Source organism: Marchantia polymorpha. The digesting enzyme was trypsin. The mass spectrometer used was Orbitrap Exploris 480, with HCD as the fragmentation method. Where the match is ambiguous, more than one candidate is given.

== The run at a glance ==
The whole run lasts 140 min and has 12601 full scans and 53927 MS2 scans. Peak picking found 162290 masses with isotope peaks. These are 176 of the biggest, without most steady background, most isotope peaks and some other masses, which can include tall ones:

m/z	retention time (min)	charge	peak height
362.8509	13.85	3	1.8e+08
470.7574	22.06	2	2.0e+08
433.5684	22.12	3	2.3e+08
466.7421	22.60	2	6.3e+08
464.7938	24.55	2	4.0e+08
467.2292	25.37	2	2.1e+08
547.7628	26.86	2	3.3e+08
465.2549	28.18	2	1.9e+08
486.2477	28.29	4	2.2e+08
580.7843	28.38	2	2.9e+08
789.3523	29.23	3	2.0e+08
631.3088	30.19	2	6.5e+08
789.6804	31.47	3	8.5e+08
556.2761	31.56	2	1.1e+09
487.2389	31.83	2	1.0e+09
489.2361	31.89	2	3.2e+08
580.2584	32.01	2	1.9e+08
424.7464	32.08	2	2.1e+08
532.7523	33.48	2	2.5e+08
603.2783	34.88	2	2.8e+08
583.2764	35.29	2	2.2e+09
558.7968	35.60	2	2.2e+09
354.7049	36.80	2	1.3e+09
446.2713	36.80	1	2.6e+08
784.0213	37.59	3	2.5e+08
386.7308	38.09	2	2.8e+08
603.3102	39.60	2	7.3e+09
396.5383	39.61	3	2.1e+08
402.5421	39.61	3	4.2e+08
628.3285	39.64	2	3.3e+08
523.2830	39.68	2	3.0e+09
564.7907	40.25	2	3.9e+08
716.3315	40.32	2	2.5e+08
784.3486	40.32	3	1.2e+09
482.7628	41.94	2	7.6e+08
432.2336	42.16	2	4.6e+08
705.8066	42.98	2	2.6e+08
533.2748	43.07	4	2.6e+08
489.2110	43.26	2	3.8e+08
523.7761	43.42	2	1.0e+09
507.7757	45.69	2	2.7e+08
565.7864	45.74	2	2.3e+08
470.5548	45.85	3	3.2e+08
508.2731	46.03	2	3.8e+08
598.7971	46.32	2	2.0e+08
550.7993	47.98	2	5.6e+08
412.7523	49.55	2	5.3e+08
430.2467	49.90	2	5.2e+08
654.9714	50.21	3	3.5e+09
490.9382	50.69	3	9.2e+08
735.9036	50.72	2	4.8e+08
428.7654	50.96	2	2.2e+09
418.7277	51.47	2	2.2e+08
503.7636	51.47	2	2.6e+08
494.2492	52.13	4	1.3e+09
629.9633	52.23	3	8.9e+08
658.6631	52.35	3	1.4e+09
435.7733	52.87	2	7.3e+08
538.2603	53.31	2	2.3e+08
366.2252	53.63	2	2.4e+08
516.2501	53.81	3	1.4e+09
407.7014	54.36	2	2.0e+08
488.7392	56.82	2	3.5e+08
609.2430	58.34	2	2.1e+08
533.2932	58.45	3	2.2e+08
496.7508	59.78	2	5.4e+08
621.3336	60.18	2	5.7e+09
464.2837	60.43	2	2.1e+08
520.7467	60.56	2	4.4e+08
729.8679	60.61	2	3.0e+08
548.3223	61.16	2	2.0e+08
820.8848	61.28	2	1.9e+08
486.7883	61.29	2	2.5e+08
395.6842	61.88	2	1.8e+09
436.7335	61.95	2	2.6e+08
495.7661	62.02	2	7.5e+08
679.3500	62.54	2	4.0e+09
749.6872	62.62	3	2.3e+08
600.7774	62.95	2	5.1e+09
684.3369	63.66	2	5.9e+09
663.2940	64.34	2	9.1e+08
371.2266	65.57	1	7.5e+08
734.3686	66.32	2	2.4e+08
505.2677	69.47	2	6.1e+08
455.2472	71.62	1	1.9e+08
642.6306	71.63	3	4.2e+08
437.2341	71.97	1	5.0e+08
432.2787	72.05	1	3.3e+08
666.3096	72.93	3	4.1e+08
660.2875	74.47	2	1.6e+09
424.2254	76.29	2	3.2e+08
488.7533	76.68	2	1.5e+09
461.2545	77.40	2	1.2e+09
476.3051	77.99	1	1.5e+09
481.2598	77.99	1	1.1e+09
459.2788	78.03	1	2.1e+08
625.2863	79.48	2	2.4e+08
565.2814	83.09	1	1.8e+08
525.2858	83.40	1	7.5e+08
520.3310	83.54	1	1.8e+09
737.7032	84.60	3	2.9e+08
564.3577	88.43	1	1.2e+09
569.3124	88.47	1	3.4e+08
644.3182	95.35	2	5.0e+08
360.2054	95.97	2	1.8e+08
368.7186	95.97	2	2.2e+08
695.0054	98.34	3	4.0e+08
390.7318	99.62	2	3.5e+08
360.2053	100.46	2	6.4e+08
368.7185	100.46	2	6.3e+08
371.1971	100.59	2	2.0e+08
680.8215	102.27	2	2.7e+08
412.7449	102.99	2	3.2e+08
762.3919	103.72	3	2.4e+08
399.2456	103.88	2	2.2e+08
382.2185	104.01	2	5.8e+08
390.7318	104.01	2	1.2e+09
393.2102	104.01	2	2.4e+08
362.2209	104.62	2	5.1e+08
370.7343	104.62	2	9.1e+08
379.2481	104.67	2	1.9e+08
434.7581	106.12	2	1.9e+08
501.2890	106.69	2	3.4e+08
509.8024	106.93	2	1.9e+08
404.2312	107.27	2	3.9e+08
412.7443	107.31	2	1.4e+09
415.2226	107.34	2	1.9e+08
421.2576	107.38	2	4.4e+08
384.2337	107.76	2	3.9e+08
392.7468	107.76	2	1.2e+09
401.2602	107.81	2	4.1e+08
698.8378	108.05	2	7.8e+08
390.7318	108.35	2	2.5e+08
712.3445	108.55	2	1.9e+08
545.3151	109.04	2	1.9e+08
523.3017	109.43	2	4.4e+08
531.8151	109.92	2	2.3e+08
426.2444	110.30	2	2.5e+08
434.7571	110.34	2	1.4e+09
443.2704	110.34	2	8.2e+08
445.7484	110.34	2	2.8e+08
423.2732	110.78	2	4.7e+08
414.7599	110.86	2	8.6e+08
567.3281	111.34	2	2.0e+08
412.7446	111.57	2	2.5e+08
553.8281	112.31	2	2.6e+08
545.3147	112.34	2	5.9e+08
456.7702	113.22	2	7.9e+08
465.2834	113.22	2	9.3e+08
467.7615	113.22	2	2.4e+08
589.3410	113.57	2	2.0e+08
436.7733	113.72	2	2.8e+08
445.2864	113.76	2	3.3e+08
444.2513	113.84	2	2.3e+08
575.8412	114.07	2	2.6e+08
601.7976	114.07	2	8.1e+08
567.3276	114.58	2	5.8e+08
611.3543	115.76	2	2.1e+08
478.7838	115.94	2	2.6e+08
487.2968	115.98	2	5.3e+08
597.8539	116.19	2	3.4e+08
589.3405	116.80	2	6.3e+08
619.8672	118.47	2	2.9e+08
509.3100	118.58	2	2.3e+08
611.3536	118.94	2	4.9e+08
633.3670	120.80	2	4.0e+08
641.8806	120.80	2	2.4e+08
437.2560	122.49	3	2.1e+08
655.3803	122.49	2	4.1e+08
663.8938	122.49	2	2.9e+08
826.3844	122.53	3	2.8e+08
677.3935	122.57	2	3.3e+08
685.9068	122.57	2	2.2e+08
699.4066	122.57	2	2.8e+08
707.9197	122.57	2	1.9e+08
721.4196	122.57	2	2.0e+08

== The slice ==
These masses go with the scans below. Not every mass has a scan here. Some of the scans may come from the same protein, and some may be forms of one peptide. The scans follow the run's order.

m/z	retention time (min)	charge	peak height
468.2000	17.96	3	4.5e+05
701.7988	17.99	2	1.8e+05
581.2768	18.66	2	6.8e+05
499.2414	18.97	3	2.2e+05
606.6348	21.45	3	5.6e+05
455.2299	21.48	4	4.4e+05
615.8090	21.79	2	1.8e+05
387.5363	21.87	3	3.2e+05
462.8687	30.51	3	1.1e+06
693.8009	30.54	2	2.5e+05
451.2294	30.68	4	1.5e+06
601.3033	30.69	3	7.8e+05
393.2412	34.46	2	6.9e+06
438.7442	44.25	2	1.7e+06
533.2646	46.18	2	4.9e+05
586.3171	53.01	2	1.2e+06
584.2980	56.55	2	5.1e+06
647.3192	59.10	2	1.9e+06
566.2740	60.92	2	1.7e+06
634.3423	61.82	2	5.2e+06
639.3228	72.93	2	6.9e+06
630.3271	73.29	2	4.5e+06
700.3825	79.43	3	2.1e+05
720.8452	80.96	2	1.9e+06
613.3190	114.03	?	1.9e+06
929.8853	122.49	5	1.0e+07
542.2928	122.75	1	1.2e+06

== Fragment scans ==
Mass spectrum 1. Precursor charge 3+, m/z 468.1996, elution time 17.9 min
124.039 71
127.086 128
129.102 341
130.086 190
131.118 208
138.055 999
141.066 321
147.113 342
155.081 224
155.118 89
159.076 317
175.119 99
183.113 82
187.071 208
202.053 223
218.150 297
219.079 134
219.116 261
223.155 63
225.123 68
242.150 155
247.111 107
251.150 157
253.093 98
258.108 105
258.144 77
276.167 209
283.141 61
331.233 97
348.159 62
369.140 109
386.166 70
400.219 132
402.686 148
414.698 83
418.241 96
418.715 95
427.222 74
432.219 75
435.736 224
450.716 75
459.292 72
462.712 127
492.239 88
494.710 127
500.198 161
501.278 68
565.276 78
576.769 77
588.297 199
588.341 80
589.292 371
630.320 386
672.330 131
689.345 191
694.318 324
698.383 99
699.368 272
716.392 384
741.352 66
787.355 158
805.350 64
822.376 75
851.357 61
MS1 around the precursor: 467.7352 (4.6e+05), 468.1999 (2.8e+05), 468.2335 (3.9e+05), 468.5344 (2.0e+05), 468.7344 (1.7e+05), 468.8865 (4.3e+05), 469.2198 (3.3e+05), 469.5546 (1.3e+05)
Suggested sequence: GEVEHDM(+15.99)PSETR
Probability correct: 0.90
From: RCK N-terminal domain-containing protein (MARPO_0055s0072, A0A2R6WVD4)
Peak identities:
159.076  a2
175.119  y1
187.071  b2
258.144  a3
276.167  y2
462.712  y8-CH4SO²⁺
492.239  y4
494.710  y8²⁺
589.292  y5
672.330  y6-CH4SO
787.355  y7-CH4SO
851.357  y7

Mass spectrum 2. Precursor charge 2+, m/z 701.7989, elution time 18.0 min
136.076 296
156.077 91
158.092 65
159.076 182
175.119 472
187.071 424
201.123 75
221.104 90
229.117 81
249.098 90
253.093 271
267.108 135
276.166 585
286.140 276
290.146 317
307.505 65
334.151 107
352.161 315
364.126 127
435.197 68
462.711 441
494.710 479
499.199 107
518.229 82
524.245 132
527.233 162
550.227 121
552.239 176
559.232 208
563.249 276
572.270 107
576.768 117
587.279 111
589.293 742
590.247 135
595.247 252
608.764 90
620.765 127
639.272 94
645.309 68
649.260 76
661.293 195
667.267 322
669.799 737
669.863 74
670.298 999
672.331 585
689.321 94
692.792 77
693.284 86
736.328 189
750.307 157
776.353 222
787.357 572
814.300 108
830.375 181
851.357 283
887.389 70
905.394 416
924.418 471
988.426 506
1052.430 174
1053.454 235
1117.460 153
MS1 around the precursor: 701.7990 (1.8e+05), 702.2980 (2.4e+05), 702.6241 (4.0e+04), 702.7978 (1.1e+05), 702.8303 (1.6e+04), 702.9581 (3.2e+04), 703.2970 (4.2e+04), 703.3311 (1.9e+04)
The same neutral mass as scan 1, in a different charge state and at about the same time. The peaks in common include that scan's b2, y1, y2, y5, y7 and y8²⁺.
Suggested sequence: GEVEHDM(+15.99)PSETR
Probability correct: 0.99
From: RCK N-terminal domain-containing protein (MARPO_0055s0072, A0A2R6WVD4)
Peak identities:
158.092  y1-NH3
159.076  a2
175.119  y1
187.071  b2
276.166  y2
286.140  b3
462.711  y8-CH4SO²⁺
494.710  y8²⁺
524.245  a5
527.233  y9-CH4SO²⁺
550.227  y9-H2O²⁺
552.239  b5
559.232  y9²⁺
572.270  y5-NH3
576.768  y10-CH4SO²⁺
589.293  y5
608.764  y10²⁺
639.272  a6
649.260  b6-H2O
667.267  b6
669.799  precursor-CH4SO²⁺
670.298  precursor-CH4SO²⁺ M+1
672.331  y6-CH4SO
692.792  precursor-H2O²⁺
693.284  precursor-NH3²⁺
736.328  y6
750.307  b7-CH4SO
787.357  y7-CH4SO
814.300  b7
851.357  y7
924.418  y8-CH4SO
1053.454  y9-CH4SO
1117.460  y9

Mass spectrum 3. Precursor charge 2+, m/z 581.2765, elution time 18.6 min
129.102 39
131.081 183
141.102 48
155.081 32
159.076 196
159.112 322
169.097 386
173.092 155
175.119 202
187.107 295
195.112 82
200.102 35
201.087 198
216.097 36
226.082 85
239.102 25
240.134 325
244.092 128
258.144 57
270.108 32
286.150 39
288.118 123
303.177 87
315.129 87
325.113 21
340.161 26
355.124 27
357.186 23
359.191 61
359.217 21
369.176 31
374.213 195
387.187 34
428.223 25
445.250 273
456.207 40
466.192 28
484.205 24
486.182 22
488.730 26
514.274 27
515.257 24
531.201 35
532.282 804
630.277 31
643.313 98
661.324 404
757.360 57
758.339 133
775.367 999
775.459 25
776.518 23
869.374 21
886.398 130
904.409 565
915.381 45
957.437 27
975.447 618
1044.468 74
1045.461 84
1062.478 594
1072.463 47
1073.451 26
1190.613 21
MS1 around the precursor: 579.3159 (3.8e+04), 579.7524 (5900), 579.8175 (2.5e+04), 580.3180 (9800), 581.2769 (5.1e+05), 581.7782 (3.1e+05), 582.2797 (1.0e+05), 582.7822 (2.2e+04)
Suggested sequence: VSAENESAAQR
Probability correct: 0.99
From: Phospholipid/glycerol acyltransferase domain-containing protein (AXG93_517s1040, A0A176VJU8)
Peak identities:
131.081  internal SA-CO
159.076  internal SA
159.112  a2
169.097  b2-H2O
173.092  internal AE-CO
175.119  y1
187.107  b2
200.102  internal AQ
201.087  internal AE
216.097  internal EN-CO
226.082  internal EN-H2O
240.134  b3-H2O
244.092  internal EN
258.144  b3
270.108  internal SAE-H2O
286.150  y2-NH3
288.118  internal SAE
303.177  y2
315.129  internal AEN
357.186  y3-NH3
359.191  a4
369.176  b4-H2O
374.213  y3
387.187  b4
428.223  y4-NH3
445.250  y4
484.205  b5-NH3
514.274  y5-H2O
515.257  y5-NH3
532.282  y5
630.277  b6
643.313  y6-H2O
661.324  y6
757.360  y7-H2O
758.339  y7-NH3
775.367  y7
886.398  y8-H2O
904.409  y8
957.437  y9-H2O
975.447  y9
1044.468  y10-H2O
1045.461  y10-NH3
1062.478  y10

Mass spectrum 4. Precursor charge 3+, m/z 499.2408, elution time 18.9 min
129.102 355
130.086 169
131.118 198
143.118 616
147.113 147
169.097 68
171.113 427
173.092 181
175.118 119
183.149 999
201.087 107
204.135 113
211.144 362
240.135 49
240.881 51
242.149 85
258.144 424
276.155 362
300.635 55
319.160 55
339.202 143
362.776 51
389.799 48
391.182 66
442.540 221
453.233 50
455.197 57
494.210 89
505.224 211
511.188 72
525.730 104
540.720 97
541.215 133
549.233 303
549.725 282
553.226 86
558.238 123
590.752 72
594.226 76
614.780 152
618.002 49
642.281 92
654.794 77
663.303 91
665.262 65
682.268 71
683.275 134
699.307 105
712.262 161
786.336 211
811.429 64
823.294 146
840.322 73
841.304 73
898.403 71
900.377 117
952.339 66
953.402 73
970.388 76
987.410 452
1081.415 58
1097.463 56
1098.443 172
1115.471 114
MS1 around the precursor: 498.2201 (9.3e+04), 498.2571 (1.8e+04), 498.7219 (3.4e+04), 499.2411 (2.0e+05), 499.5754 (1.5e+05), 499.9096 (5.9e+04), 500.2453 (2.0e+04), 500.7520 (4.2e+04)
Suggested sequence: VAPLQSNSGHNDEK
Probability correct: 0.99
From: Phosphatidylinositol transfer protein N-terminal domain-containing protein (AXG93_1163s1020, A0A176VWD7)
Peak identities:
129.102  y1-H2O
130.086  y1-NH3
143.118  a2
147.113  y1
169.097  internal AP
171.113  b2
183.149  internal PL-CO
211.144  internal PL
242.149  internal LQ
258.144  y2-H2O
276.155  y2
339.202  internal PLQ
391.182  y3
442.540  y12³⁺
494.210  y9²⁺
505.224  y4
549.233  y10-H2O²⁺
549.725  y10-NH3²⁺
558.238  y10²⁺
614.780  y11²⁺
642.281  y5
654.794  y12-NH3²⁺
663.303  y12²⁺
699.307  y6
786.336  y7
900.377  y8
970.388  y9-NH3
987.410  y9
1097.463  y10-H2O
1098.443  y10-NH3
1115.471  y10

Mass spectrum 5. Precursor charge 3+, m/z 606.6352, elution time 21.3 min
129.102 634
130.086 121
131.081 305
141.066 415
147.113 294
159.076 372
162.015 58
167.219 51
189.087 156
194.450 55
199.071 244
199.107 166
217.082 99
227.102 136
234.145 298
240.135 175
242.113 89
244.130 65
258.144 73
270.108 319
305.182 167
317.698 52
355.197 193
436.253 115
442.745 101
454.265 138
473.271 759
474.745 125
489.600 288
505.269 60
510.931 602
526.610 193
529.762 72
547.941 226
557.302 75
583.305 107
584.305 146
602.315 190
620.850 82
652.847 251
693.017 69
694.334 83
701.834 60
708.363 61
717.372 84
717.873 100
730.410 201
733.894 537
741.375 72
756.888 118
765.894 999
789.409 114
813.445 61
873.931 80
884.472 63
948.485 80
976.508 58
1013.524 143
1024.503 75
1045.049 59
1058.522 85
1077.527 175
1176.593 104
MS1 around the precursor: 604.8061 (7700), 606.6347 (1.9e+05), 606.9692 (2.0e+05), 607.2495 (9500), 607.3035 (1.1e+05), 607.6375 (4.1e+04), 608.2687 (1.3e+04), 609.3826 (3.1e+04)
Suggested sequence: ASEPEKVEAM(+15.99)KEPAASK
Probability correct: 0.99
From: RCK N-terminal domain-containing protein (MARPO_0055s0072, A0A2R6WVD4)
Peak identities:
129.102  y1-H2O
130.086  y1-NH3
131.081  a2
141.066  b2-H2O
147.113  y1
159.076  b2
189.087  internal SE-CO
199.071  internal SE-H2O
199.107  internal EP-CO
217.082  internal SE
227.102  internal EP
234.145  y2
240.135  internal PAA
258.144  internal EK
270.108  b3-H2O
305.182  y3
355.197  internal PEK
442.745  y9-CH4SO²⁺
454.265  internal PEKV
473.271  y5
474.745  y9²⁺
510.931  y14³⁺
583.305  internal PEKVE
584.305  y6-H2O
602.315  y6
620.850  y12-CH4SO²⁺
652.847  y12²⁺
708.363  y13-H2O²⁺
717.372  y13²⁺
717.873  y13²⁺ M+1
730.410  y7
733.894  y14-CH4SO²⁺
741.375  b7
756.888  y14-H2O²⁺
765.894  y14²⁺
813.445  y8-CH4SO
873.931  y16²⁺
948.485  y9
1013.524  y10-CH4SO
1077.527  y10
1176.593  y11

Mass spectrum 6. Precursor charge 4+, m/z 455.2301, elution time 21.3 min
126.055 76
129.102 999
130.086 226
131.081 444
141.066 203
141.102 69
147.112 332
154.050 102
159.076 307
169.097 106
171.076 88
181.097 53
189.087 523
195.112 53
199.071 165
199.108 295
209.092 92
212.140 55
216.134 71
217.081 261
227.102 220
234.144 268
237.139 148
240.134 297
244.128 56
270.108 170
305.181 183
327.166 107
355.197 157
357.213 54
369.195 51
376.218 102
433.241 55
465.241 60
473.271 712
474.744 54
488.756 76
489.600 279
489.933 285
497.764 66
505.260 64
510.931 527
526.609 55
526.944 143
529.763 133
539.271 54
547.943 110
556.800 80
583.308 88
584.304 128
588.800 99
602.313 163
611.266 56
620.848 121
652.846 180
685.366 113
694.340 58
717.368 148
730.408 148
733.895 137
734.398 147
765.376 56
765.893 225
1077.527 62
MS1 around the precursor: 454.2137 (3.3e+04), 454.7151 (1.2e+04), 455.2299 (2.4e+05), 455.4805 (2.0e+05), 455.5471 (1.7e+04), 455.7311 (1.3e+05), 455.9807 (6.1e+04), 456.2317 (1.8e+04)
Same neutral mass as scan 5, in a different charge state and at about the same time. Shared peaks include that scan's y6, y7, y9²⁺, y10, y12²⁺, y13²⁺, y14²⁺ and y14³⁺.
Suggested sequence: ASEPEKVEAM(+15.99)KEPAASK
Probability correct: 0.99
From: RCK N-terminal domain-containing protein (MARPO_0055s0072, A0A2R6WVD4)
Peak identities:
129.102  y1-H2O
130.086  y1-NH3
131.081  a2
141.066  b2-H2O
141.102  internal PA-CO
147.112  y1
159.076  b2
169.097  internal PA
189.087  internal SE-CO
199.071  internal SE-H2O
199.108  internal EP-CO
209.092  internal EP-H2O
216.134  y2-H2O
217.081  internal SE
227.102  internal EP
234.144  y2
237.139  y5²⁺
240.134  internal PAA
270.108  b3-H2O
305.181  y3
327.166  internal PAAS
355.197  internal PEK
357.213  internal EKV
376.218  y4
473.271  y5
474.744  y9²⁺
510.931  y14³⁺
556.800  y11-CH4SO²⁺
583.308  internal PEKVE
584.304  y6-H2O
588.800  y11²⁺
602.313  y6
620.848  y12-CH4SO²⁺
652.846  y12²⁺
685.366  y13-CH4SO²⁺
717.368  y13²⁺
730.408  y7
733.895  y14-CH4SO²⁺
734.398  y14-CH4SO²⁺ M+1
765.893  y14²⁺
1077.527  y10

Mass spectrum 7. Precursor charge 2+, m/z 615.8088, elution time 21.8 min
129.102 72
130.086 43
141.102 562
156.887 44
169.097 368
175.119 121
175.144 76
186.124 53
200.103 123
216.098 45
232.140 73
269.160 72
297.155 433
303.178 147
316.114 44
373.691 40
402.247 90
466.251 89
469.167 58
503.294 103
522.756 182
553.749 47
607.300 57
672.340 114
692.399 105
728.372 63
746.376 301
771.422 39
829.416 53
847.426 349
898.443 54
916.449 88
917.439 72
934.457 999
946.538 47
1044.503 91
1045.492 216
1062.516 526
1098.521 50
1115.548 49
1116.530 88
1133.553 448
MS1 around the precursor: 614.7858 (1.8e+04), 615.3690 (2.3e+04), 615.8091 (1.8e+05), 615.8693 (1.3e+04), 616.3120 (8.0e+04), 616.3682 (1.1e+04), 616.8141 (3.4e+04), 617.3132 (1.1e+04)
Suggested sequence: PAQSTENTVAGR
Probability correct: 0.99
From: Glutaredoxin domain-containing protein (Mp_3g04860, A0AAF6AXH9)
Peak identities:
141.102  a2
169.097  b2
175.119  y1
200.103  internal AQ
216.098  internal QS
232.140  y2
269.160  a3
297.155  b3
303.178  y3
373.691  y7²⁺
402.247  y4
503.294  y5
522.756  y10-H2O²⁺
728.372  y7-H2O
746.376  y7
829.416  y8-H2O
847.426  y8
916.449  y9-H2O
917.439  y9-NH3
934.457  y9
1044.503  y10-H2O
1045.492  y10-NH3
1062.516  y10
1115.548  y11-H2O
1116.530  y11-NH3
1133.553  y11

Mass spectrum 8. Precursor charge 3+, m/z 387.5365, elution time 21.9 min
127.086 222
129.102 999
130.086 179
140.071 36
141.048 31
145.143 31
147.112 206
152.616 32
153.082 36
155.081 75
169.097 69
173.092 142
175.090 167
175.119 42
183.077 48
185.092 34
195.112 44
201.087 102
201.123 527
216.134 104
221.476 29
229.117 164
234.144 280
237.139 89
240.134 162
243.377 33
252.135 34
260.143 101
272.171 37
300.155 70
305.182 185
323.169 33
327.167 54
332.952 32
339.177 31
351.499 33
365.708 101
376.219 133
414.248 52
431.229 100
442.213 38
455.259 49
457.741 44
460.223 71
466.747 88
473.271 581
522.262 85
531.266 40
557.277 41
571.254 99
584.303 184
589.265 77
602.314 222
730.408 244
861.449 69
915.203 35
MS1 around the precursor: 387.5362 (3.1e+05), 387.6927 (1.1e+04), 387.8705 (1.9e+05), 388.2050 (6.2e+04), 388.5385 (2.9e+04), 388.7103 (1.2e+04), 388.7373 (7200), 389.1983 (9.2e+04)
Against scan 5, the neutral mass is about 657.30 Da lighter. Recurring here: that scan's y1, y2, y3, y5, y6 and y7.
Suggested sequence: VEAMKEPAASK
Probability correct: 0.99
From: RCK N-terminal domain-containing protein (MARPO_0055s0072, A0A2R6WVD4)
Peak identities:
129.102  y1-H2O
130.086  y1-NH3
147.112  y1
169.097  internal PA
173.092  internal EA-CO
183.077  internal EA-H2O
201.087  internal EA
201.123  a2
216.134  y2-H2O
229.117  b2
234.144  y2
237.139  y5²⁺
240.134  internal PAA
260.143  internal MK
300.155  b3
305.182  y3
327.167  internal PAAS
365.708  y7²⁺
376.219  y4
431.229  y8²⁺
455.259  y5-H2O
457.741  y9-H2O²⁺
460.223  internal EAMK
466.747  y9²⁺
473.271  y5
522.262  y10-H2O²⁺
531.266  y10²⁺
584.303  y6-H2O
602.314  y6
730.408  y7
861.449  y8

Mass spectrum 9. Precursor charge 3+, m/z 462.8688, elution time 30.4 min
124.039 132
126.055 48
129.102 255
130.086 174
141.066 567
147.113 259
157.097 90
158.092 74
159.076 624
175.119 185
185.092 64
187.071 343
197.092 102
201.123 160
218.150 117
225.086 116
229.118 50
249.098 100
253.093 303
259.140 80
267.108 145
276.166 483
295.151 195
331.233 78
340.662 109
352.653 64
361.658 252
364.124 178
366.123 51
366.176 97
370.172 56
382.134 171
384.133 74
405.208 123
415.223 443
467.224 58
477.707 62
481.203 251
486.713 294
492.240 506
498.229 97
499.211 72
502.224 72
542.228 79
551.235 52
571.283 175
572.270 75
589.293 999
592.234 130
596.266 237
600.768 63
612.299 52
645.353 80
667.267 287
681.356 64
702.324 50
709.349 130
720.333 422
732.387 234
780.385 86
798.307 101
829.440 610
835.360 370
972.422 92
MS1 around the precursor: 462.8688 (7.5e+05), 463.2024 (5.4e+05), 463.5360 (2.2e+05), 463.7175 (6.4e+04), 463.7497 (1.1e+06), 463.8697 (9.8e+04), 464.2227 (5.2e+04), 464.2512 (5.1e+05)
Compared with scan 1, the neutral mass is about 15.99 Da lighter. Recurring here: scan 1's b2, y1, y2, y4 and y5. Shifted by that mass, divided by the ion's charge: that scan's y7 to 835.360, y8²⁺ to 486.713.
Suggested sequence: GEVEHDMPSETR
Probability correct: 0.99
From: RCK N-terminal domain-containing protein (MARPO_0055s0072, A0A2R6WVD4)
Peak identities:
157.097  internal PS-CO
158.092  y1-NH3
159.076  a2
175.119  y1
185.092  internal PS
187.071  b2
201.123  internal EV-CO
229.118  internal EV
249.098  internal EH-H2O
253.093  internal HD
259.140  y2-NH3
267.108  internal EH
276.166  y2
295.151  y5²⁺
364.124  internal EHD-H2O
366.176  internal VEH
382.134  internal EHD
384.133  internal HDM
405.208  y3
477.707  y8-H2O²⁺
481.203  internal VEHD
486.713  y8²⁺
492.240  y4
542.228  y9-H2O²⁺
551.235  y9²⁺
571.283  y5-H2O
572.270  y5-NH3
589.293  y5
600.768  y10²⁺
667.267  b6
702.324  y6-H2O
720.333  y6
798.307  b7
835.360  y7
972.422  y8

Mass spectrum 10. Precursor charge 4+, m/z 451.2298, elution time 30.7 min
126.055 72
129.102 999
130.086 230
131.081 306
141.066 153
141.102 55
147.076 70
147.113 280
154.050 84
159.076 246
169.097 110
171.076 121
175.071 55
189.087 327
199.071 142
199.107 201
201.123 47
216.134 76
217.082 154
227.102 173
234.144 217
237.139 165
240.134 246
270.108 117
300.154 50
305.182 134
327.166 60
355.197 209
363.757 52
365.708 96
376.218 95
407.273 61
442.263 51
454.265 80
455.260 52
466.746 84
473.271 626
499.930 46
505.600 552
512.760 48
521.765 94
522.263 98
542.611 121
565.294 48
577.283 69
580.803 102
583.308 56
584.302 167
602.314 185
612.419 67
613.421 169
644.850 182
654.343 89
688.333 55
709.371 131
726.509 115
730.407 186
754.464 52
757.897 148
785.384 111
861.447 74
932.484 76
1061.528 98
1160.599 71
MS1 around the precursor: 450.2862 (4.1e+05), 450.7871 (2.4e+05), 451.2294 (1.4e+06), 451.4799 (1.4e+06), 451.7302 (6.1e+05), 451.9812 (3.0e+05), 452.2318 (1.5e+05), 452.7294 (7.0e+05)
Relative to scan 5, this peptide measures about 15.99 Da lighter. Shared peaks include scan 5's b2, y1, y2, y3, y5, y6 and y7. Shifted by that mass, divided by the ion's charge: scan 5's y9 to 932.484, y9²⁺ to 466.746, y10 to 1061.528, y11 to 1160.599, y12²⁺ to 644.850.
Suggested sequence: ASEPEKVEAMKEPAASK
Probability correct: 0.99
From: RCK N-terminal domain-containing protein (MARPO_0055s0072, A0A2R6WVD4)
Peak identities:
129.102  y1-H2O
130.086  y1-NH3
131.081  a2
141.066  b2-H2O
141.102  internal PA-CO
147.113  y1
159.076  b2
169.097  internal PA
189.087  internal SE-CO
199.071  internal SE-H2O
199.107  internal EP-CO
216.134  y2-H2O
217.082  internal SE
227.102  internal EP
234.144  y2
237.139  y5²⁺
240.134  internal PAA
270.108  b3-H2O
300.154  internal VEA
305.182  y3
327.166  internal PAAS
355.197  internal PEK
365.708  y7²⁺
376.218  y4
454.265  internal PEKV
455.260  y5-H2O
466.746  y9²⁺
473.271  y5
505.600  y14³⁺
522.263  y10-H2O²⁺
580.803  y11²⁺
583.308  internal PEKVE
584.302  y6-H2O
602.314  y6
644.850  y12²⁺
654.343  internal PEKVEA
709.371  y13²⁺
730.407  y7
757.897  y14²⁺
861.447  y8
932.484  y9
1061.528  y10
1160.599  y11

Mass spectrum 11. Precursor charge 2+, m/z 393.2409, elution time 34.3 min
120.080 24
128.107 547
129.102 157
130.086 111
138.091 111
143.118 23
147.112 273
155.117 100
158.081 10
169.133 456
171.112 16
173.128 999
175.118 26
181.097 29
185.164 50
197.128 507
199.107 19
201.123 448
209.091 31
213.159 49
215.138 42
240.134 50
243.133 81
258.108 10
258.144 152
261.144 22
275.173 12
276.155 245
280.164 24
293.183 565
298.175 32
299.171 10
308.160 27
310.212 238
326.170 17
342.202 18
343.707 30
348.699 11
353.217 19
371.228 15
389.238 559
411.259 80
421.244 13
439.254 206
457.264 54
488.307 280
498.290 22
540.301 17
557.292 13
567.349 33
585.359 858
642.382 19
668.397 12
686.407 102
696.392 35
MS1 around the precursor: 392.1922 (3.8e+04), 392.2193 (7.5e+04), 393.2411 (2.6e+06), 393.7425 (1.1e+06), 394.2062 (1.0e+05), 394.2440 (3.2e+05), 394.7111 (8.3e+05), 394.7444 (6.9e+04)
Suggested sequence: VTPVLEK
Probability correct: 0.99
From: RCK N-terminal domain-containing protein (MARPO_0055s0072, A0A2R6WVD4)
Peak identities:
129.102  y1-H2O
130.086  y1-NH3
147.112  y1
169.133  internal PV-CO
171.112  internal TP-CO
173.128  a2
181.097  internal TP-H2O
185.164  internal VL-CO
197.128  internal PV
199.107  internal TP
201.123  b2
213.159  internal VL
215.138  internal LE-CO
243.133  internal LE
258.144  y2-H2O
276.155  y2
280.164  b3-H2O
293.183  y5²⁺
298.175  b3
310.212  internal PVL
342.202  internal VLE
343.707  y6²⁺
371.228  y3-H2O
389.238  y3
411.259  internal TPVL
439.254  internal PVLE
488.307  y4
567.349  y5-H2O
585.359  y5
668.397  y6-H2O
686.407  y6

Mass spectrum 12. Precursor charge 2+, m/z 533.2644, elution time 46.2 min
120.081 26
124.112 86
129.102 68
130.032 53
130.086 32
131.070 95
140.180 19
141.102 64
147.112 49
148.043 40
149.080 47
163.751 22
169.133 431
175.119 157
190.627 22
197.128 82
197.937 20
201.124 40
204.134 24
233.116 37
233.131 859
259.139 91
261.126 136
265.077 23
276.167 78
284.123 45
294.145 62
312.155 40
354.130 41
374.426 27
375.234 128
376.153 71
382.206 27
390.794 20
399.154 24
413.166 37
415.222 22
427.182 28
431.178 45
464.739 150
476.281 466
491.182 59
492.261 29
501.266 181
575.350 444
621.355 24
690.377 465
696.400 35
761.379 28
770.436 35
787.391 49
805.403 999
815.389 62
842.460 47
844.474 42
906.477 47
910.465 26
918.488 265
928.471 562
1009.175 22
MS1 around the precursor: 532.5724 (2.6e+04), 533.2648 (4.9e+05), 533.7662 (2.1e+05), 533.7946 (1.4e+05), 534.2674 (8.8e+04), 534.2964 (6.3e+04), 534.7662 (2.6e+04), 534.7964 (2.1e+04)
Suggested sequence: M(+15.99)LDDVTVTR
Probability correct: 0.99
From: Large ribosomal subunit protein uL6 alpha-beta domain-containing protein (AXG93_1913s1940, A0A176WLA8)
Peak identities:
175.119  y1
197.128  b2-CH4SO
201.124  internal VT
233.131  a2
259.139  y2-NH3
261.126  b2
276.167  y2
312.155  b3-CH4SO
375.234  y3
376.153  b3
427.182  b4-CH4SO
431.178  internal DDVT
476.281  y4
491.182  b4
501.266  precursor-CH4SO²⁺
575.350  y5
690.377  y6
787.391  y7-H2O
805.403  y7
918.488  y8

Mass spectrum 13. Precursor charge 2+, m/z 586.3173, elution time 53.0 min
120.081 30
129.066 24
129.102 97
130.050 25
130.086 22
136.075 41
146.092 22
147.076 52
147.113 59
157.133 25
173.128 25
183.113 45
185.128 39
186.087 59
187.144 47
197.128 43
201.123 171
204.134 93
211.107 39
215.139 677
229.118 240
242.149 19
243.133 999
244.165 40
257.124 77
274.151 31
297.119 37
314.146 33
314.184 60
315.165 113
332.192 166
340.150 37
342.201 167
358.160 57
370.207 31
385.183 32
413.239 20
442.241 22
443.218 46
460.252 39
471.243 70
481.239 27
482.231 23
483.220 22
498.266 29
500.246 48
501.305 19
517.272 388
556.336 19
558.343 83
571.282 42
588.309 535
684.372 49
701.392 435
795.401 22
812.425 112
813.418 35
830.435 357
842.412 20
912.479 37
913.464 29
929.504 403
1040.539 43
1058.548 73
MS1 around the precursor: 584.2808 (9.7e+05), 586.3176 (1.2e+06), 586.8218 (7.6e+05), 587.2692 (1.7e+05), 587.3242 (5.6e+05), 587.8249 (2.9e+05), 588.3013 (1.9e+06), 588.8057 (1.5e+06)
Suggested sequence: LEVELAGQQGK
Probability correct: 0.99
From: Phospholipid/glycerol acyltransferase domain-containing protein (AXG93_517s1040, A0A176VJU8)
Peak identities:
129.066  internal AG
129.102  y1-H2O
130.086  y1-NH3
147.113  y1
157.133  internal LA-CO
185.128  internal LA
186.087  internal GQ
201.123  internal EV-CO
204.134  y2
211.107  internal EV-H2O
215.139  a2
229.118  internal EV
242.149  internal LAG
243.133  b2
257.124  internal QQ
314.146  internal GQQ
314.184  y3-H2O
315.165  y3-NH3
332.192  y3
340.150  internal EVE-H2O
342.201  b3
358.160  internal EVE
370.207  internal LAGQ
385.183  internal AGQQ
413.239  internal VELA
442.241  y4-H2O
460.252  y4
471.243  b4
500.246  y5-NH3
517.272  y5
571.282  y6-NH3
588.309  y6
684.372  y7-NH3
701.392  y7
812.425  y8-H2O
830.435  y8
912.479  y9-NH3
929.504  y9
1040.539  y10-H2O
1058.548  y10

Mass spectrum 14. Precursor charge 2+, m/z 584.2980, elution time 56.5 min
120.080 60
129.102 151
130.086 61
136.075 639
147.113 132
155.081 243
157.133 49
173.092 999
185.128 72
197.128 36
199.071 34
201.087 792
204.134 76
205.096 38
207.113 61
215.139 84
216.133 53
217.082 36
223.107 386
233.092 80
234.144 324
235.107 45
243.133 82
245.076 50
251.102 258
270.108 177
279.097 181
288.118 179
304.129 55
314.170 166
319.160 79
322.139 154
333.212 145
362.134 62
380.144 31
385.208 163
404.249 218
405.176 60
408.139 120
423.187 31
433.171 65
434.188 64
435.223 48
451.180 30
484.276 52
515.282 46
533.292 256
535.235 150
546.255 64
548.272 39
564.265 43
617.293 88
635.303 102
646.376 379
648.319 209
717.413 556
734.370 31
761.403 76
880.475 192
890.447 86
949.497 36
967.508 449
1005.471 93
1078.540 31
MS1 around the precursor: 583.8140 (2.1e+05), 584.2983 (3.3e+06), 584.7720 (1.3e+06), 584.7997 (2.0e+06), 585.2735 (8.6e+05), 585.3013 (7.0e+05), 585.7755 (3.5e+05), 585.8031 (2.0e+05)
Suggested sequence: AESYALEAVSK
Probability correct: 0.99
From: RCK N-terminal domain-containing protein (MARPO_0055s0072, A0A2R6WVD4)
Peak identities:
129.102  y1-H2O
130.086  y1-NH3
136.075  Imm-Y
147.113  y1
157.133  internal AL-CO
173.092  a2
185.128  internal AL
199.071  internal ES-H2O
201.087  b2
207.113  internal YA-CO
215.139  internal LE-CO
216.133  y2-H2O
217.082  internal ES
223.107  internal SY-CO
233.092  internal SY-H2O
234.144  y2
235.107  internal YA
243.133  internal LE
251.102  internal SY
270.108  b3-H2O
288.118  b3
304.129  internal SYA-H2O
314.170  internal ALE
322.139  internal SYA
333.212  y3
362.134  internal ESY-H2O
380.144  internal ESY
385.208  internal ALEA
404.249  y4
423.187  a4
433.171  b4-H2O
435.223  internal SYAL
451.180  b4
515.282  y5-H2O
533.292  y5
617.293  b6-H2O
635.303  b6
646.376  y6
717.413  y7
880.475  y8
949.497  y9-H2O
967.508  y9
1078.540  y10-H2O

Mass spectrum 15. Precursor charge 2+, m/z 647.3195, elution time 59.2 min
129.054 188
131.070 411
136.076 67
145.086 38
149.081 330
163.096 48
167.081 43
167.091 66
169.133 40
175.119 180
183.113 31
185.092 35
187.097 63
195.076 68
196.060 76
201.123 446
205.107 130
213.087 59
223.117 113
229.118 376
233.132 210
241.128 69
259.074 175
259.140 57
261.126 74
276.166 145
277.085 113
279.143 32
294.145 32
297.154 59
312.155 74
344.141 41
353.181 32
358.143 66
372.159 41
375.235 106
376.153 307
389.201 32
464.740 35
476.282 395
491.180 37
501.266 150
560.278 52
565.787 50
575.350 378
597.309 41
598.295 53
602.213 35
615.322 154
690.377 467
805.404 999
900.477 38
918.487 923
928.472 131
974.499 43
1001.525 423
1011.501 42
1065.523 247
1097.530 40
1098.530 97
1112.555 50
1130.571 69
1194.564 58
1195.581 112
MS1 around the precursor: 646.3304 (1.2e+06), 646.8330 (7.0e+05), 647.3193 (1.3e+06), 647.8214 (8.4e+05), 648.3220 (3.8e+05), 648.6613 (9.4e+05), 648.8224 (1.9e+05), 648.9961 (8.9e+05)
Relative to scan 12, the neutral mass is about 228.11 Da heavier. The peaks in common include that scan's y1, y2, y3, y4, y5, y6, y7 and y8.
Suggested sequence: VEM(+15.99)LDDVTVTR
Probability correct: 0.99
From: Large ribosomal subunit protein uL6 alpha-beta domain-containing protein (AXG93_1913s1940, A0A176WLA8)
Peak identities:
175.119  y1
201.123  a2
229.118  b2
233.132  internal M(+15.99)L-CO
259.074  internal EM(+15.99)-H2O
259.140  y2-NH3
261.126  internal M(+15.99)L
276.166  y2
277.085  internal EM(+15.99)
312.155  b3-CH4SO
358.143  b3-H2O
375.235  y3
376.153  b3
476.282  y4
491.180  internal M(+15.99)LDD
575.350  y5
615.322  precursor-CH4SO²⁺
690.377  y6
805.404  y7
900.477  y8-H2O
918.487  y8
1001.525  y9-CH4SO
1065.523  y9
1130.571  y10-CH4SO
1194.564  y10

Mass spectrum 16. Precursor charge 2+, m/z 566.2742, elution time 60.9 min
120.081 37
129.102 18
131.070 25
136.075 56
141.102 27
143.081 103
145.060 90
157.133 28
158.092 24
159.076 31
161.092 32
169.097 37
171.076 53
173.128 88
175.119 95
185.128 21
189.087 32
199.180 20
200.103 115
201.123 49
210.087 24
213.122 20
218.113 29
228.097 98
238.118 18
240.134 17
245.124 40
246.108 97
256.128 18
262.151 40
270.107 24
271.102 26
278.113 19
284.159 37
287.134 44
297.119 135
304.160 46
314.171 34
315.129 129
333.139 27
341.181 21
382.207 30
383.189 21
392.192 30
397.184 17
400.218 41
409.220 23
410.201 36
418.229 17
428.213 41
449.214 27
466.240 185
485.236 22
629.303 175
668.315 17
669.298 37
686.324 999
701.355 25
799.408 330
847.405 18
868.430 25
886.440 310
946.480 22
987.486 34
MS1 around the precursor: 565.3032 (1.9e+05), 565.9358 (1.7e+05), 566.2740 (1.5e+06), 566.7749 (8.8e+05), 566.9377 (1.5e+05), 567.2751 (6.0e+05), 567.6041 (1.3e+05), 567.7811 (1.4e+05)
Suggested sequence: SGTSLGYGFSR
Probability correct: 0.99
From: RCK N-terminal domain-containing protein (MARPO_0055s0072, A0A2R6WVD4)
Peak identities:
120.081  Imm-F
136.075  Imm-Y
145.060  b2
158.092  y1-NH3
159.076  internal GT
161.092  internal TS-CO
171.076  internal TS-H2O
173.128  internal SL-CO
175.119  y1
189.087  internal TS
201.123  internal SL
218.113  a3
228.097  b3-H2O
245.124  y2-NH3
246.108  b3
262.151  y2
278.113  internal GYG
315.129  b4-H2O
333.139  b4
392.192  y3-NH3
409.220  y3
428.213  b5-H2O
449.214  y4-NH3
466.240  y4
485.236  b6-H2O
629.303  y5
668.315  y6-H2O
669.298  y6-NH3
686.324  y6
799.408  y7
868.430  y8-H2O
886.440  y8
987.486  y9

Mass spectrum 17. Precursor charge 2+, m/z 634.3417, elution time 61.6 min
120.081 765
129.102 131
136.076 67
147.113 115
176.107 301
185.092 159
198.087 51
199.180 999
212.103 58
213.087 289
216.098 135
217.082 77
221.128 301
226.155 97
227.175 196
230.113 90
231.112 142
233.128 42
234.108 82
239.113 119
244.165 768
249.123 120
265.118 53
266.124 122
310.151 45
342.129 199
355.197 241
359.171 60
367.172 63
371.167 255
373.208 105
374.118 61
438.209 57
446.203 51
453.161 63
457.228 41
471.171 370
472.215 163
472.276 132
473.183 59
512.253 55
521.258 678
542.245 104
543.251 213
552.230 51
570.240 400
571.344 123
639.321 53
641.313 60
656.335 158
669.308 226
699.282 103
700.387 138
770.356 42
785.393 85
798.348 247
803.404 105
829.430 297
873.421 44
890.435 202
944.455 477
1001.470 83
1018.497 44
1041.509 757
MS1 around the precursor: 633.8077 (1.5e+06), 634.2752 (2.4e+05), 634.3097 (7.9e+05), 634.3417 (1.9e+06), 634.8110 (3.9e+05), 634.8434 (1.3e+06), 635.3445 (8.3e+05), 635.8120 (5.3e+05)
Suggested sequence: IIPDEEVVEPK
Probability correct: 0.99
From: RCK N-terminal domain-containing protein (MARPO_0055s0072, A0A2R6WVD4)
Peak identities:
129.102  y1-H2O
147.113  y1
185.092  internal PD-CO
199.180  a2
213.087  internal PD
226.155  y2-H2O
227.175  b2
244.165  y2
342.129  internal PDE
355.197  y3-H2O
373.208  y3
374.118  internal DEE
457.228  internal EEVV
471.171  internal PDEE
472.276  y4
512.253  y9-H2O²⁺
521.258  y9²⁺
570.240  internal PDEEV
571.344  y5
669.308  internal PDEEVV
700.387  y6
829.430  y7
944.455  y8
1041.509  y9

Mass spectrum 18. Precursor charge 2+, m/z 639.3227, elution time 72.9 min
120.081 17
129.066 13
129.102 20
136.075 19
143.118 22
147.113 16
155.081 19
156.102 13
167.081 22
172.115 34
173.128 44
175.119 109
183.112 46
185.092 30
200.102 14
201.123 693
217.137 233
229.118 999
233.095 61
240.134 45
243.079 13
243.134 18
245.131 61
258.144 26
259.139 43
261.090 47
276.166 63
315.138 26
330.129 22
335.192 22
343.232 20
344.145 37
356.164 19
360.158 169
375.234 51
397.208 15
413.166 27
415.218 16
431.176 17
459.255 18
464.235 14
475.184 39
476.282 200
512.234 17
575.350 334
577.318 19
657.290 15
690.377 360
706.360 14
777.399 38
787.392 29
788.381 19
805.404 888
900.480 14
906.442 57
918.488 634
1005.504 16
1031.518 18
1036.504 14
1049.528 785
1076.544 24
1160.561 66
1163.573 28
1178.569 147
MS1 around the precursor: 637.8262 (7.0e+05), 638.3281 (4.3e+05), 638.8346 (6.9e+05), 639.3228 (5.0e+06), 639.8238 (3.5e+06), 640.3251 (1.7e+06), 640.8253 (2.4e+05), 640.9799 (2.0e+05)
Against scan 15, this peptide measures about 15.99 Da lighter. Shared peaks include scan 15's y1, y2, y3, y4, y5, y6, y7 and y8. Moved by the same mass: that scan's b3 to 360.158, y9 to 1049.528, y10 to 1178.569.
Suggested sequence: VEMLDDVTVTR
Probability correct: 0.99
From: Large ribosomal subunit protein uL6 alpha-beta domain-containing protein (AXG93_1913s1940, A0A176WLA8)
Peak identities:
175.119  y1
201.123  a2
217.137  internal ML-CO
229.118  b2
233.095  internal EM-CO
243.079  internal EM-H2O
245.131  internal ML
259.139  y2-NH3
261.090  internal EM
276.166  y2
330.129  internal DDV
344.145  internal LDD
360.158  b3
375.234  y3
415.218  internal DVTV
431.176  internal DDVT
459.255  y4-NH3
475.184  internal MLDD
476.282  y4
575.350  y5
690.377  y6
787.392  y7-H2O
788.381  y7-NH3
805.404  y7
900.480  y8-H2O
918.488  y8
1031.518  y9-H2O
1049.528  y9
1160.561  y10-H2O
1178.569  y10

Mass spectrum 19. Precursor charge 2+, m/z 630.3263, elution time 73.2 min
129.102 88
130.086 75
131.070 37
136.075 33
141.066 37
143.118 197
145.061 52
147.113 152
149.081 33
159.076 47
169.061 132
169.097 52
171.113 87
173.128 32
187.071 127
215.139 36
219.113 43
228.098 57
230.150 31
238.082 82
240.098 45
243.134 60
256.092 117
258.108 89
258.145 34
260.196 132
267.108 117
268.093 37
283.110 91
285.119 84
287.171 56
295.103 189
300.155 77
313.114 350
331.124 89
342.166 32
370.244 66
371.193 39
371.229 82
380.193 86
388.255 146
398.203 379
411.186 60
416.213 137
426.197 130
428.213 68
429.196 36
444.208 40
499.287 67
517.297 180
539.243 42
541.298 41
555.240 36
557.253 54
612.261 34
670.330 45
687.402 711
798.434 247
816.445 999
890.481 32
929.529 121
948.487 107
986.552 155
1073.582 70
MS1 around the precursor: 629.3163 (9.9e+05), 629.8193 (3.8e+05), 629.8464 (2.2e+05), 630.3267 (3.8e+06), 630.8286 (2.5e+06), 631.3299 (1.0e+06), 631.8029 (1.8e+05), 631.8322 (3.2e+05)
Suggested sequence: EGSGIEGLEQLK
Probability correct: 0.99
From: Glutaredoxin domain-containing protein (Mp_3g04860, A0AAF6AXH9)
Peak identities:
129.102  y1-H2O
130.086  y1-NH3
143.118  internal GI-CO
145.061  internal GS
147.113  y1
159.076  a2
169.061  b2-H2O
171.113  internal GI
187.071  b2
215.139  internal IE-CO
240.098  internal EQ-H2O
243.134  internal IE
256.092  b3-H2O
258.108  internal EQ
258.145  internal SGI
260.196  y2
300.155  internal GIE
313.114  b4-H2O
331.124  b4
370.244  y3-H2O
371.193  internal LEQ
371.229  y3-NH3
388.255  y3
416.213  a5
426.197  b5-H2O
428.213  internal GLEQ
429.196  internal EGLE
444.208  b5
499.287  y4-H2O
517.297  y4
555.240  b6-H2O
612.261  b7-H2O
687.402  y6
798.434  y7-H2O
816.445  y7
929.529  y8
986.552  y9
1073.582  y10

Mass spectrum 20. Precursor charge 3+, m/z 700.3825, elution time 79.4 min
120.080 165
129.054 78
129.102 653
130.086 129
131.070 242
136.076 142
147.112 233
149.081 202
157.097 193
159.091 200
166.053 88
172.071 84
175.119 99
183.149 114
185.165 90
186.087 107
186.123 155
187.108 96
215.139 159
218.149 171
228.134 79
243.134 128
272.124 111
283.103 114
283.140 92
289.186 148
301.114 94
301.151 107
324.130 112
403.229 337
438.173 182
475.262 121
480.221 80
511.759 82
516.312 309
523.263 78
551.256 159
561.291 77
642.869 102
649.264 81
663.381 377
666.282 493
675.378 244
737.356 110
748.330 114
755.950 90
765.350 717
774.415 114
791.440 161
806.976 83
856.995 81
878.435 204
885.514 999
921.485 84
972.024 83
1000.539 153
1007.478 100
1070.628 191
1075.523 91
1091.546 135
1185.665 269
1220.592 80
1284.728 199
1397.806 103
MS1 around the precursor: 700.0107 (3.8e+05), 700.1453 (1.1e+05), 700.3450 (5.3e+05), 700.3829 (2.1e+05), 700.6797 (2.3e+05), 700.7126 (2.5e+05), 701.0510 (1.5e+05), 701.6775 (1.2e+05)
Suggested sequence: VGDDTTLLVDGKPITVVSNR
Probability correct: 0.99
From: Glyceraldehyde-3-phosphate dehydrogenase (AXG93_812s1060, A0A176VZ06)
Peak identities:
129.102  a2
157.097  b2
175.119  y1
272.124  b3
301.151  internal DGK
475.262  y4
642.869  y12²⁺
675.378  y6
755.950  y14²⁺
856.995  y16²⁺
885.514  y8
972.024  y18²⁺
1000.539  y19²⁺
1070.628  y10
1185.665  y11
1284.728  y12
1397.806  y13

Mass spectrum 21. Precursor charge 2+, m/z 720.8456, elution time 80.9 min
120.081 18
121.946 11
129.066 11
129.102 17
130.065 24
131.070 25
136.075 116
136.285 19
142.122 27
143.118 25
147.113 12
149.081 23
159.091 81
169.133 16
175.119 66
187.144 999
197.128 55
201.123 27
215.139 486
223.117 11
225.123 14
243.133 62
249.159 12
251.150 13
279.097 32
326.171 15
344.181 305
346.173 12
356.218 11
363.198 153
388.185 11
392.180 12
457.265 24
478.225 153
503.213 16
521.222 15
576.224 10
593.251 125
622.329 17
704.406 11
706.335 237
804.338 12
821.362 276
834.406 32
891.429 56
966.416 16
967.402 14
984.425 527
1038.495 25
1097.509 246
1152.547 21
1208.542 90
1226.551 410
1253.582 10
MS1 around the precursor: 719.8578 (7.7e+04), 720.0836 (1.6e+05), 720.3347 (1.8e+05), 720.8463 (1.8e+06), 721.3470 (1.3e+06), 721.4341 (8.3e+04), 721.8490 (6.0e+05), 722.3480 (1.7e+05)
Suggested sequence: TIEIYDIDDSTR
Probability correct: 0.99
From: CpSecY (Mp_1g15830, A0AAF6AQL7)
Peak identities:
136.075  Imm-Y
175.119  y1
187.144  a2
197.128  b2-H2O
215.139  b2
225.123  internal IE-H2O
243.133  internal IE
279.097  internal YD
326.171  b3-H2O
344.181  b3
346.173  y3-NH3
356.218  internal IEI
363.198  y3
392.180  internal IYD
457.265  b4
478.225  y4
521.222  internal EIYD
576.224  y5-NH3
593.251  y5
706.335  y6
804.338  y7-NH3
821.362  y7
966.416  y8-H2O
967.402  y8-NH3
984.425  y8
1097.509  y9
1208.542  y10-H2O
1226.551  y10

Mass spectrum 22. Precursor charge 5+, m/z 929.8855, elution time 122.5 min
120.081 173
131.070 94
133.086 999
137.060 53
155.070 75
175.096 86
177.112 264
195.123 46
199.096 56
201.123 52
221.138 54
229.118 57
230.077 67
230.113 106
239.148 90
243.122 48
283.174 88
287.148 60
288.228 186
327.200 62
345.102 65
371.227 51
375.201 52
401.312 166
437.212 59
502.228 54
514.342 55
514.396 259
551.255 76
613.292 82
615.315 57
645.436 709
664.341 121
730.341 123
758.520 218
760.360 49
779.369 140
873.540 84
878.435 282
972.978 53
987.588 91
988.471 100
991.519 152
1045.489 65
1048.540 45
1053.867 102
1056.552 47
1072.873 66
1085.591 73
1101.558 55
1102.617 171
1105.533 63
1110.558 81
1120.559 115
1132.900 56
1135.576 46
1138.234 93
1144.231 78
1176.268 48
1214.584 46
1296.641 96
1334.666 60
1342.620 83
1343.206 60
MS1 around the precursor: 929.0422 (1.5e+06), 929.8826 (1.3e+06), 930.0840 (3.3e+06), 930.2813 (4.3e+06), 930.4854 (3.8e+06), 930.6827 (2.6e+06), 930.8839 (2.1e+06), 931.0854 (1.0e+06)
Suggested sequence: not identified

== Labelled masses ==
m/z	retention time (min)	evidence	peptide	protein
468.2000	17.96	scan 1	GEVEHDM(+15.99)PSETR	RCK N-terminal domain-containing protein (A0A2R6WVD4)
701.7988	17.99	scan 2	GEVEHDM(+15.99)PSETR	RCK N-terminal domain-containing protein (A0A2R6WVD4)
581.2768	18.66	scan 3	VSAENESAAQR	Phospholipid/glycerol acyltransferase domain-containing protein (A0A176VJU8)
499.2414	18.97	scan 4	VAPLQSNSGHNDEK	Phosphatidylinositol transfer protein N-terminal domain-containing protein (A0A176VWD7)
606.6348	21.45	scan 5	ASEPEKVEAM(+15.99)KEPAASK	RCK N-terminal domain-containing protein (A0A2R6WVD4)
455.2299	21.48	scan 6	ASEPEKVEAM(+15.99)KEPAASK	RCK N-terminal domain-containing protein (A0A2R6WVD4)
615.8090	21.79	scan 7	PAQSTENTVAGR	Glutaredoxin domain-containing protein (A0AAF6AXH9)
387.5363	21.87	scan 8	VEAMKEPAASK	RCK N-terminal domain-containing protein (A0A2R6WVD4)
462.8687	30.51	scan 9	GEVEHDMPSETR	RCK N-terminal domain-containing protein (A0A2R6WVD4)
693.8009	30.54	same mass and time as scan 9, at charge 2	GEVEHDMPSETR	RCK N-terminal domain-containing protein (A0A2R6WVD4)
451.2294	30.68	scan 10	ASEPEKVEAMKEPAASK	RCK N-terminal domain-containing protein (A0A2R6WVD4)
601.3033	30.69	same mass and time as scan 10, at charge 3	ASEPEKVEAMKEPAASK	RCK N-terminal domain-containing protein (A0A2R6WVD4)
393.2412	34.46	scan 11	VTPVLEK	RCK N-terminal domain-containing protein (A0A2R6WVD4)
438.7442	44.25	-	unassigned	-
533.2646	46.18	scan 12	M(+15.99)LDDVTVTR	Large ribosomal subunit protein uL6 alpha-beta domain-containing protein (A0A176WLA8)
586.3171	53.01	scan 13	LEVELAGQQGK	Phospholipid/glycerol acyltransferase domain-containing protein (A0A176VJU8)
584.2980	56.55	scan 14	AESYALEAVSK	RCK N-terminal domain-containing protein (A0A2R6WVD4)
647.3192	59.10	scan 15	VEM(+15.99)LDDVTVTR	Large ribosomal subunit protein uL6 alpha-beta domain-containing protein (A0A176WLA8)
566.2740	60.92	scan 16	SGTSLGYGFSR	RCK N-terminal domain-containing protein (A0A2R6WVD4)
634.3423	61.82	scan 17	IIPDEEVVEPK	RCK N-terminal domain-containing protein (A0A2R6WVD4)
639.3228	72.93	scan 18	VEMLDDVTVTR	Large ribosomal subunit protein uL6 alpha-beta domain-containing protein (A0A176WLA8)
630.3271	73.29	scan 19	EGSGIEGLEQLK	Glutaredoxin domain-containing protein (A0AAF6AXH9)
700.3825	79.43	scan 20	VGDDTTLLVDGKPITVVSNR	Glyceraldehyde-3-phosphate dehydrogenase (A0A176VZ06)
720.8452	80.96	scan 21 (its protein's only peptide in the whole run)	TIEIYDIDDSTR	CpSecY (A0AAF6AQL7) (rests on one peptide)
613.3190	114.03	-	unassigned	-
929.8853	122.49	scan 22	unassigned	-
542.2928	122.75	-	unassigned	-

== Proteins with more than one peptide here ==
- Scans 1, 2, 5, 6, 8, 9, 10, 11, 14, 16 and 17: 7 peptides of RCK N-terminal domain-containing protein (MARPO_0055s0072, A0A2R6WVD4). These scans cover residues 498-508, 539-550, 569-575, 583-599, 1281-1291 and 1302-1312 of its 1321 residues.
- Scans 3 and 13: 2 peptides of Phospholipid/glycerol acyltransferase domain-containing protein (AXG93_517s1040, A0A176VJU8). These scans cover residues 7-17 and 69-79 of its 486 residues.
- Scans 7 and 19: 2 peptides of Glutaredoxin domain-containing protein (Mp_3g04860, A0AAF6AXH9). These scans cover residues 87-98 and 227-238 of its 623 residues.
- Scans 12, 15 and 18: 2 peptides of Large ribosomal subunit protein uL6 alpha-beta domain-containing protein (AXG93_1913s1940, A0A176WLA8). These scans cover residues 127-137 of its 192 residues.